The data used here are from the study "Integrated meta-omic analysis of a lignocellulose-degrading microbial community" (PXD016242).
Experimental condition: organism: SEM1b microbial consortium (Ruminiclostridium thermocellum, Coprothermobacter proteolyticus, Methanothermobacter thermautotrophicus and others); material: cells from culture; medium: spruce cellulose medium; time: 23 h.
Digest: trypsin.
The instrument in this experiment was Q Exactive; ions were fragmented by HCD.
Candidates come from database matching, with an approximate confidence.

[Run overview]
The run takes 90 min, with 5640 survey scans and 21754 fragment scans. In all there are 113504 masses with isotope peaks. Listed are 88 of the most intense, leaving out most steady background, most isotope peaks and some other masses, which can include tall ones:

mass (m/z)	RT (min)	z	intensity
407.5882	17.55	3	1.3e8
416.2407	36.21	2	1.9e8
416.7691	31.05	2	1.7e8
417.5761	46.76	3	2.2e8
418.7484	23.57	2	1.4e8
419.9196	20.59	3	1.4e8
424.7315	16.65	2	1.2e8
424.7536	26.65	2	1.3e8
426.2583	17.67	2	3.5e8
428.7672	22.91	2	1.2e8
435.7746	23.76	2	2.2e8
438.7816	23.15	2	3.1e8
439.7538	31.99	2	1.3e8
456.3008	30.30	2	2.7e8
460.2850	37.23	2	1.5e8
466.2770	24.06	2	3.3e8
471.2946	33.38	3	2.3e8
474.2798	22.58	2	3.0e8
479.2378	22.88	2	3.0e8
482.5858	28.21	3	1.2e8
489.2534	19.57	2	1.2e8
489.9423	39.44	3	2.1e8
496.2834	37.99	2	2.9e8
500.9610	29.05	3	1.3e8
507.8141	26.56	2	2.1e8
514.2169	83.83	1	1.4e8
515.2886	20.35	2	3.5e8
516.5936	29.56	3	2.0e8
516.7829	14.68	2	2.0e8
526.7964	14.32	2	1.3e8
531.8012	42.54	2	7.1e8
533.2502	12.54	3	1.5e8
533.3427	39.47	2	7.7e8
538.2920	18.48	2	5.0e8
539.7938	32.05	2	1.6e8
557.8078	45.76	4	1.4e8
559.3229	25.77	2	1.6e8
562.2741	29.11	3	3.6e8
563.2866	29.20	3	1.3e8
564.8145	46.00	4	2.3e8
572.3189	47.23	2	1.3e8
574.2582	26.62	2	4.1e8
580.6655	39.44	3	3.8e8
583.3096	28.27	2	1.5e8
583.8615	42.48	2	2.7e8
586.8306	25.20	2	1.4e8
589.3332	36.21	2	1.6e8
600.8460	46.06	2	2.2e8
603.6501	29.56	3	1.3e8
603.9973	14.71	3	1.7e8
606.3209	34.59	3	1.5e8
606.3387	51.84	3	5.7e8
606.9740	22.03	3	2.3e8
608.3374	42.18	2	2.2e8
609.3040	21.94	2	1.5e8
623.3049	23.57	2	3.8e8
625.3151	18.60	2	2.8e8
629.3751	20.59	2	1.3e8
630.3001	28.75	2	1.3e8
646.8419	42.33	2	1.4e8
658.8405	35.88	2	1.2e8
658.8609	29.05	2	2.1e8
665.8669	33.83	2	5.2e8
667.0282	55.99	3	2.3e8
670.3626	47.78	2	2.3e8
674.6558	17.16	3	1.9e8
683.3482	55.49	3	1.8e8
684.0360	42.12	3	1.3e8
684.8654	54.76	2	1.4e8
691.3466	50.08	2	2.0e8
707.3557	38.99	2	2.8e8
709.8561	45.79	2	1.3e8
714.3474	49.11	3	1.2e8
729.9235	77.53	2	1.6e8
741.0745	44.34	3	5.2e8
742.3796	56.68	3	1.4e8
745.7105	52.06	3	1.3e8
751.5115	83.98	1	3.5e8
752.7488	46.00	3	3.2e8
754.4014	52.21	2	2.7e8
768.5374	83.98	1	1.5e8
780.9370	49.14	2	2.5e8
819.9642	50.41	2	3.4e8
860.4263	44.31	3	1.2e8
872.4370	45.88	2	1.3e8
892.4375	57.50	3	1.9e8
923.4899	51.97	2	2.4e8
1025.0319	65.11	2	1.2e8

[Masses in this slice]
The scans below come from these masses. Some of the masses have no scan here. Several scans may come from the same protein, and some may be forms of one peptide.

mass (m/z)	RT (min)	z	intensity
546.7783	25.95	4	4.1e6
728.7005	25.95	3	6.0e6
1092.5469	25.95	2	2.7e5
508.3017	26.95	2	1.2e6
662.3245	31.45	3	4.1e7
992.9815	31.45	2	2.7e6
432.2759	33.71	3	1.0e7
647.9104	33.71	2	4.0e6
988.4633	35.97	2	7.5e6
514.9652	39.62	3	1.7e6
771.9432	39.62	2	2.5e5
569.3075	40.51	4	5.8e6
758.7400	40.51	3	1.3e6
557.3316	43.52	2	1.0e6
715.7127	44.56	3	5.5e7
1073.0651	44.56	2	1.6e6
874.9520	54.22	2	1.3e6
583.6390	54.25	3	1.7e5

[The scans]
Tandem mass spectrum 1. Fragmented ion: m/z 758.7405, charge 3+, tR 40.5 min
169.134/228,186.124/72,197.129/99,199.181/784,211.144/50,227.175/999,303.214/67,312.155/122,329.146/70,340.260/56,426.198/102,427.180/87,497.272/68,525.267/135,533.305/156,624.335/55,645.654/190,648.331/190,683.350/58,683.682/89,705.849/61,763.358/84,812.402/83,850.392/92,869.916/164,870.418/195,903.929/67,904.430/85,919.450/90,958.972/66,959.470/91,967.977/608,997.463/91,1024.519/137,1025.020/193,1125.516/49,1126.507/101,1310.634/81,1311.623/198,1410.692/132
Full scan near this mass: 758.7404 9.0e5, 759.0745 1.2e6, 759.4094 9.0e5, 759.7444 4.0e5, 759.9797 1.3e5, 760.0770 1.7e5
Putative IDs:
1. LLLPVDNVVGKEFSN[Deamidated]DTERK: very strong
What each peak is:
227.175 → b2
199.181 → a2
967.977 → y17 2+
169.134 → PV-CO internal
1311.623 → y11
870.418 → y15 2+ iso1
1025.020 → y18 2+ iso1
645.654 → y17 3+
648.331 → y5
869.916 → y15 2+
533.305 → y4
1024.519 → y18 2+
525.267 → PVDNV internal
1410.692 → y12
312.155 → PVD internal
426.198 → PVDN internal
1126.507 → y9
197.129 → PV internal
850.392 → y7
959.470 → y17-NH3 2+
997.463 → y8
919.450 → y16 2+
683.682 → y18 3+ iso1
763.358 → y6
812.402 → y14 2+
186.124 → GK internal
329.146 → VDN internal
303.214 → y2
958.972 → y17-H2O 2+
705.849 → y12 2+
683.350 → y18 3+
340.260 → b3
624.335 → PVDNVV internal
211.144 → LP internal

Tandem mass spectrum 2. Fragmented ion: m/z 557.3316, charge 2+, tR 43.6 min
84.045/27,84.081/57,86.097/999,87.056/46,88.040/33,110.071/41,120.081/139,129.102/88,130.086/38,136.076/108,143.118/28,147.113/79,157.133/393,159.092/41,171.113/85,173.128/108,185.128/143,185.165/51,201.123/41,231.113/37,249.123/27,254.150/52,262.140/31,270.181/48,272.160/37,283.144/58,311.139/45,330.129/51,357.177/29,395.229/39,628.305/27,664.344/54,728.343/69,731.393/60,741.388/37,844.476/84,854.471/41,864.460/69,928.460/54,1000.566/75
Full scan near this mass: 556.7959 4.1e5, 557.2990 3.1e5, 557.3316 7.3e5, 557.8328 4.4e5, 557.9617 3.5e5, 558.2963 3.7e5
Putative IDs:
1. IGVIENLIDK: very strong
What each peak is:
86.097 → Imm-L/I
129.102 → y1-H2O
171.113 → b2
844.476 → y7
147.113 → y1
1000.566 → y9
731.393 → y6
84.081 → Imm-K-NH3
270.181 → b3
87.056 → Imm-N
130.086 → y1-NH3
88.040 → Imm-D
262.140 → y2
357.177 → IEN internal
143.118 → a2
84.045 → Imm-E-H2O

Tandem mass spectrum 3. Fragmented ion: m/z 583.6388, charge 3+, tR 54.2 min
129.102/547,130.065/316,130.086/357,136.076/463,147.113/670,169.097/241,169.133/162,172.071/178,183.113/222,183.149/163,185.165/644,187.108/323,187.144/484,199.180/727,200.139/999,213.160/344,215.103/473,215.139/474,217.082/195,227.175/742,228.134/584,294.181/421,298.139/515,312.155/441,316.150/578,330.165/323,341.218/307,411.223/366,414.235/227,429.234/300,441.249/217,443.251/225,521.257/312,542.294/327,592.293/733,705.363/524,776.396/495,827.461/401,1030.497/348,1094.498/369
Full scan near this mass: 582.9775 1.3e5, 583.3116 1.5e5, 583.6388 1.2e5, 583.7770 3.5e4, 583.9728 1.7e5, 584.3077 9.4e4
Putative IDs:
1. VDTLIIGGGM[Oxidation]AYTFFK: very strong
What each peak is:
147.113 → y1
228.134 → IGG internal
316.150 → b3
129.102 → y1-H2O
705.363 → y5
298.139 → b3-H2O
776.396 → y6
215.103 → b2
136.076 → Imm-Y
312.155 → DTL-H2O internal
294.181 → y2
1094.498 → y10
411.223 → b4-H2O
130.086 → y1-NH3
1030.497 → y10-CH4SO
542.294 → y4
330.165 → DTL internal
187.108 → a2
341.218 → IIGG internal
429.234 → b4
443.251 → DTLI internal
441.249 → y3
172.071 → GGG internal

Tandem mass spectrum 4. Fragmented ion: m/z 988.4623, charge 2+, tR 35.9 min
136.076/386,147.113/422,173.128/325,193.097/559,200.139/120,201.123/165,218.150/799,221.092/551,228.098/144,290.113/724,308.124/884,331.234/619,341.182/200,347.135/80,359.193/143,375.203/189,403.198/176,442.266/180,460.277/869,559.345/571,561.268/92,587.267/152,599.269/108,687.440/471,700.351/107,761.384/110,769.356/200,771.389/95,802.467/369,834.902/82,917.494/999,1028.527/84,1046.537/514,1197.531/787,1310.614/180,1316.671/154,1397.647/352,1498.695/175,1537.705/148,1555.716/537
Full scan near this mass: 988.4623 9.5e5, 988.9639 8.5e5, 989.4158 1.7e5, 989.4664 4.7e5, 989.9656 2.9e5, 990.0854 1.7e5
Putative IDs:
1. GYSIGTSLC[Trioxidation]EDDKVELAK: strong
What each peak is:
917.494 → y8
308.124 → b3
460.277 → y4
218.150 → y2
1197.531 → y10
290.113 → b3-H2O
331.234 → y3
559.345 → y5
193.097 → a2
221.092 → b2
1555.716 → y14
1046.537 → y9
687.440 → y6
147.113 → y1
136.076 → Imm-Y
802.467 → y7
1397.647 → y12
769.356 → y14-H2O 2+
1310.614 → y11
442.266 → y4-H2O
403.198 → b4-H2O
1498.695 → y13
201.123 → y2-NH3
1537.705 → y14-H2O
359.193 → SIGT internal
200.139 → y2-H2O
761.384 → b8-H2O
599.269 → y10 2+
561.268 → b6-H2O
1028.527 → y9-H2O
834.902 → y15 2+

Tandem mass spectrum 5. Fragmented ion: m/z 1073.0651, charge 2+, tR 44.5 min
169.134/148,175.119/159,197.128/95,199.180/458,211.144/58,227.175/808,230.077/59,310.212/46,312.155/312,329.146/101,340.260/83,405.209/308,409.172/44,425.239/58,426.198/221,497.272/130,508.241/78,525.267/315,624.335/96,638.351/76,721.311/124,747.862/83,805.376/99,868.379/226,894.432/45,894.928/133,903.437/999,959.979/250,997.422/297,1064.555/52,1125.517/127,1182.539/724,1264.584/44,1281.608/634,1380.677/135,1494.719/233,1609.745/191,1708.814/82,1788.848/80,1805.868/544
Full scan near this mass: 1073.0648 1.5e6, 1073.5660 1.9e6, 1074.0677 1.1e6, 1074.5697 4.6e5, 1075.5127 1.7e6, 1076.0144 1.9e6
Against scan 1, the neutral mass is about 129.08 Da lighter. The peaks in common include that scan's b2 and b3. Moved by the same mass: scan 1's y7 to 721.311 (y6 here), y8 to 868.379 (y7 here), y9 to 997.422 (y8 here), y11 to 1182.539 (y10 here), y12 to 1281.608 (y11 here).
Putative IDs:
1. LLLPVDNVVGKEFSNDTER: very strong
What each peak is:
903.437 → y16 2+
227.175 → b2
1182.539 → y10
1281.608 → y11
1805.868 → y16
199.180 → a2
525.267 → PVDNV internal
312.155 → PVD internal
405.209 → y3
997.422 → y8
959.979 → y17 2+
1494.719 → y13
868.379 → y7
426.198 → PVDN internal
1609.745 → y14
175.119 → y1
169.134 → PV-CO internal
1380.677 → y12
894.928 → y16-NH3 2+
1125.517 → y9
721.311 → y6
329.146 → VDN internal
805.376 → y14 2+
624.335 → PVDNVV internal
197.128 → PV internal
747.862 → y13 2+
340.260 → b3
1708.814 → y15
1788.848 → y16-NH3
230.077 → DN internal
211.144 → LP internal
425.239 → LPVD internal
1064.555 → prec-NH3 2+
310.212 → LPV internal
894.432 → y16-H2O 2+
1264.584 → y11-NH3

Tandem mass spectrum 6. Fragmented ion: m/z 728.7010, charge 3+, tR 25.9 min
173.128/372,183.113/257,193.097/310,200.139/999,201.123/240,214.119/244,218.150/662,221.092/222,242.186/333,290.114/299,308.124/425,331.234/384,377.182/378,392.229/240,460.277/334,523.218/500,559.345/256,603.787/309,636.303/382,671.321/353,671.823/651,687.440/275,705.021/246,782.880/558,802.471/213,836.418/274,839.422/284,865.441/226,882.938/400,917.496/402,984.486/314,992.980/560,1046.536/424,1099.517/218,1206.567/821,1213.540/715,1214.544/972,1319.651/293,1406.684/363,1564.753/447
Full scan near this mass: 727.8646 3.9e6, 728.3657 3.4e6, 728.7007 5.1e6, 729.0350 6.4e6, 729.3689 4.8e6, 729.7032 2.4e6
Compared with scan 4, this peptide measures about 208.17 Da heavier. Shared peaks include scan 4's y2, y3, y4, y5, y6, y7, y8 and y9.
Putative IDs:
1. AKGYSIGTSLC[Carbamidomethyl]EDDKVELAK: very strong
What each peak is:
200.139 → b2
1206.567 → y10
218.150 → y2
992.980 → y18 2+
782.880 → y14 2+
1564.753 → y14
308.124 → GYS internal
1046.536 → y9
917.496 → y8
882.938 → y16 2+
331.234 → y3
1406.684 → y12
460.277 → y4
193.097 → GY-CO internal
603.787 → y10 2+
290.114 → GYS-H2O internal
1319.651 → y11
839.422 → y15 2+
687.440 → y6
183.113 → b2-NH3
559.345 → y5
705.021 → y19 3+
201.123 → y2-NH3
865.441 → b9
221.092 → GY internal
802.471 → y7

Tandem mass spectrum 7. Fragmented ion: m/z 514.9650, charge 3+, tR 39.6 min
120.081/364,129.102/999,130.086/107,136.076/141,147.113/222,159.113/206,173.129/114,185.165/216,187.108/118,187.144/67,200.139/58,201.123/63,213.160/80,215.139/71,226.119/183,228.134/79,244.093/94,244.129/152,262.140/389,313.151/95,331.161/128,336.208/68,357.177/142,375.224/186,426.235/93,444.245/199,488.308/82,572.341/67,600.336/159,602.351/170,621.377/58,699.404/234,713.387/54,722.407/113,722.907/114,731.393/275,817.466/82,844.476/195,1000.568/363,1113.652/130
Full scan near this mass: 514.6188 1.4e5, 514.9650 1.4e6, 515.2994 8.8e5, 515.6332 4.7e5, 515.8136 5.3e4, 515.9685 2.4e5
Relative to scan 2, this peptide measures about 429.22 Da heavier. The peaks in common include that scan's y1, y2, y6, y7 and y9. Moved by the same mass: that scan's b2 to 600.336 (b6 here), b3 to 699.404 (b7 here).
Putative IDs:
1. VSDKIGVIENLIDK: very strong
What each peak is:
129.102 → y1-H2O
262.140 → y2
1000.568 → y9
731.393 → y6
699.404 → b7
147.113 → y1
185.165 → VI-CO internal
159.113 → a2
444.245 → SDKI internal
844.476 → y7
375.224 → y3
602.351 → y5
600.336 → b6
244.129 → y2-H2O
357.177 → IEN internal
1113.652 → y10
331.161 → SDK internal
187.108 → b2
722.907 → y13 2+ iso1
722.407 → y13 2+
130.086 → y1-NH3
313.151 → SDK-H2O internal
244.093 → EN internal
488.308 → y4
213.160 → VI internal
228.134 → NL internal
572.341 → a6
621.377 → y11 2+
200.139 → NL-CO internal
713.387 → y6-H2O

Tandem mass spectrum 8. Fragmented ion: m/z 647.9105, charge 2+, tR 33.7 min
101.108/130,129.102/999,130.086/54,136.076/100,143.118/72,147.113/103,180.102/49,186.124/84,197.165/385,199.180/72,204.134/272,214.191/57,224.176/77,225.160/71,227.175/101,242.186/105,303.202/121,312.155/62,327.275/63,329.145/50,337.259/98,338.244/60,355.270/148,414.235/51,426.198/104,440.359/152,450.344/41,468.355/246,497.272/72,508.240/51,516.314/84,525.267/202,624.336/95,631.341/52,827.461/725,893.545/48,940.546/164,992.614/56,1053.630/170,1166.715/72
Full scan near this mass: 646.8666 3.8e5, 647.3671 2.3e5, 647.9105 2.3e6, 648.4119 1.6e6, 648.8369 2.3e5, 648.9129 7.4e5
Putative IDs:
1. KLLLPVDNVVGK: very strong
What each peak is:
129.102 → y1-H2O
827.461 → y8
204.134 → y2
468.355 → b4
525.267 → PVDNV internal
1053.630 → y10
940.546 → y9
440.359 → a4
355.270 → b3
101.108 → a1
303.202 → y3
242.186 → b2
426.198 → PVDN internal
147.113 → y1
227.175 → LL internal
337.259 → b3-H2O
624.336 → PVDNVV internal
516.314 → y5
186.124 → y2-H2O
224.176 → b2-H2O
1166.715 → y11
199.180 → LL-CO internal
225.160 → b2-NH3
327.275 → a3
312.155 → PVD internal
338.244 → b3-NH3
214.191 → a2
992.614 → b9
130.086 → y1-NH3
631.341 → y6
414.235 → y8 2+
329.145 → VDN internal
893.545 → b8
450.344 → b4-H2O

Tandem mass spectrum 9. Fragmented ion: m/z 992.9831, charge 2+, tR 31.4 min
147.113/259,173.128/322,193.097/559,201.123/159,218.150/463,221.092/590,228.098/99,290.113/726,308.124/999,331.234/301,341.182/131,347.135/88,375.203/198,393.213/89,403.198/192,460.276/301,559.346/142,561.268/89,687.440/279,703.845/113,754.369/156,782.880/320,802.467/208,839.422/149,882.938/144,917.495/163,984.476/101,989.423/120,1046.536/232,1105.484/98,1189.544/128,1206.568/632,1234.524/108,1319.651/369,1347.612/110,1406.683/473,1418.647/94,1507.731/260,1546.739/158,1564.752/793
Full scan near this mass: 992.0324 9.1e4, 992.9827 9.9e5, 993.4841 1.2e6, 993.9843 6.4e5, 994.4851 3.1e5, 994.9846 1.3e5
Against scan 4, this peptide measures about 9.04 Da heavier. The peaks in common include that scan's y2, y3, y4, y5, y6, y7, y8 and y9. Moved by the same mass: that scan's y10 to 1206.568, y11 to 1319.651, y12 to 1406.683, y13 to 1507.731, y14 to 1564.752.
Putative IDs:
1. GYSIGTSLC[Carbamidomethyl]EDDKVELAK: very strong
What each peak is:
308.124 → b3
1564.752 → y14
290.113 → b3-H2O
1206.568 → y10
221.092 → b2
193.097 → a2
1406.683 → y12
218.150 → y2
1319.651 → y11
782.880 → y14 2+
331.234 → y3
460.276 → y4
687.440 → y6
1507.731 → y13
147.113 → y1
1046.536 → y9
802.467 → y7
403.198 → b4-H2O
917.495 → y8
201.123 → y2-NH3
1546.739 → y14-H2O
754.369 → y13 2+
839.422 → y15 2+
882.938 → y16 2+
559.346 → y5
1189.544 → y10-NH3
703.845 → y12 2+
984.476 → prec-NH3 2+
561.268 → b6-H2O

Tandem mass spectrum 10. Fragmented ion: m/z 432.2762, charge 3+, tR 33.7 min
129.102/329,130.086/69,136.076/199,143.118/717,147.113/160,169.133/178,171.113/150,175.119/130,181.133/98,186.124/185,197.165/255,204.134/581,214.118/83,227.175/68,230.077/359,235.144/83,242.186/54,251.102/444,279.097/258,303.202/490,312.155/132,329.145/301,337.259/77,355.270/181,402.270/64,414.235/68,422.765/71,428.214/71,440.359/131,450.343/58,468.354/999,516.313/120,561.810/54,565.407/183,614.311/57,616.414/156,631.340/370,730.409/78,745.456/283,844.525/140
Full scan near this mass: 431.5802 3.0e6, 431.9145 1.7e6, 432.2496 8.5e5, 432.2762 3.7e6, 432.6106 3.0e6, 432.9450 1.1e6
Same neutral mass as scan 8, in a different charge state and at about the same time. Shared peaks include that scan's b3, b4, y1, y2, y3, y5, y6 and y8 2+.
Putative IDs:
1. KLLLPVDNVVGK: very strong
What each peak is:
468.354 → b4
204.134 → y2
303.202 → y3
631.340 → y6
230.077 → DN internal
129.102 → y1-H2O
329.145 → VDN internal
186.124 → y2-H2O
565.407 → b5
355.270 → b3
169.133 → b3-H2O 2+
147.113 → y1
312.155 → PVD internal
440.359 → a4
516.313 → y5
214.118 → NV internal
730.409 → y7
337.259 → b3-H2O
428.214 → VDNV internal
130.086 → y1-NH3
227.175 → LL internal
414.235 → y8 2+
402.270 → y4
450.343 → b4-H2O
614.311 → y6-NH3
242.186 → b2

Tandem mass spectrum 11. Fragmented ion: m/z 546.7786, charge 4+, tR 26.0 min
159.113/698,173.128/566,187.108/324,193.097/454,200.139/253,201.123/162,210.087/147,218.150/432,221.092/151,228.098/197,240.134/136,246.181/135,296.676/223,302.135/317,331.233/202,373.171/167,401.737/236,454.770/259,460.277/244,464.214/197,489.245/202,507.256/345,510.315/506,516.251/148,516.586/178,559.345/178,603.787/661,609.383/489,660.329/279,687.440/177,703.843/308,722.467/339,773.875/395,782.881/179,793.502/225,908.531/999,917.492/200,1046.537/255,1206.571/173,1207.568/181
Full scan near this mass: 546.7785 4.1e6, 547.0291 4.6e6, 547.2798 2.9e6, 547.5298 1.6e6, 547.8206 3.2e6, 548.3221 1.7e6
Same neutral mass as scan 6, at another charge and at about the same time. Shared peaks include scan 6's y4, y5, y6, y8, y9, y10, y10 2+ and y14 2+.
Putative IDs:
1. AKGYSIGTSLC[Carbamidomethyl]EDDKVELAK: very strong
What each peak is:
603.787 → y10 2+
193.097 → GY-CO internal
218.150 → y2
773.875 → y14-H2O 2+
507.256 → b5
703.843 → y12 2+
660.329 → y11 2+
1046.537 → y9
200.139 → b2
460.277 → y4
401.737 → y7 2+
489.245 → b5-H2O
331.233 → y3
917.492 → y8
1207.568 → y10 iso1
782.881 → y14 2+
559.345 → y5
687.440 → y6
1206.571 → y10
201.123 → y2-NH3
221.092 → GY internal
240.134 → b3-NH3

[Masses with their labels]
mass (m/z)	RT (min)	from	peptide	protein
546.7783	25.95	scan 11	AKGYSIGTSLC[Carbamidomethyl]EDDKVELAK	pgk
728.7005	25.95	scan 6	AKGYSIGTSLC[Carbamidomethyl]EDDKVELAK	pgk
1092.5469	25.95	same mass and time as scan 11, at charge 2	AKGYSIGTSLC[Carbamidomethyl]EDDKVELAK	pgk
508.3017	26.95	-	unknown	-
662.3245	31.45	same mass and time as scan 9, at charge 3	GYSIGTSLC[Carbamidomethyl]EDDKVELAK	pgk
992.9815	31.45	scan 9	GYSIGTSLC[Carbamidomethyl]EDDKVELAK	pgk
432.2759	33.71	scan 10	KLLLPVDNVVGK	pgk
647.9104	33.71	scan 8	KLLLPVDNVVGK	pgk
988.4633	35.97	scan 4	GYSIGTSLC[Trioxidation]EDDKVELAK	pgk
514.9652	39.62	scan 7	VSDKIGVIENLIDK	pgk
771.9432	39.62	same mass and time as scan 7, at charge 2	VSDKIGVIENLIDK	pgk
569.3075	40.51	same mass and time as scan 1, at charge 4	LLLPVDNVVGKEFSN[Deamidated]DTERK	pgk
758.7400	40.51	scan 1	LLLPVDNVVGKEFSN[Deamidated]DTERK	pgk
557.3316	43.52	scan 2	IGVIENLIDK	pgk
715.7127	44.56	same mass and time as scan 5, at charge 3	LLLPVDNVVGKEFSNDTER	pgk
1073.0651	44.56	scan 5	LLLPVDNVVGKEFSNDTER	pgk
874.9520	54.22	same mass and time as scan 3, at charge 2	VDTLIIGGGM[Oxidation]AYTFFK	pgk
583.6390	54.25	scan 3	VDTLIIGGGM[Oxidation]AYTFFK	pgk

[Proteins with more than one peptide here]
- Scans 1, 2, 3, 4, 5, 6, 7, 8, 9, 10 and 11: 8 peptides of Phosphoglycerate kinase (pgk, A3DBQ0, Acetivibrio thermocellus). These scans cover residues 202-251 and 263-283 of its 397 residues.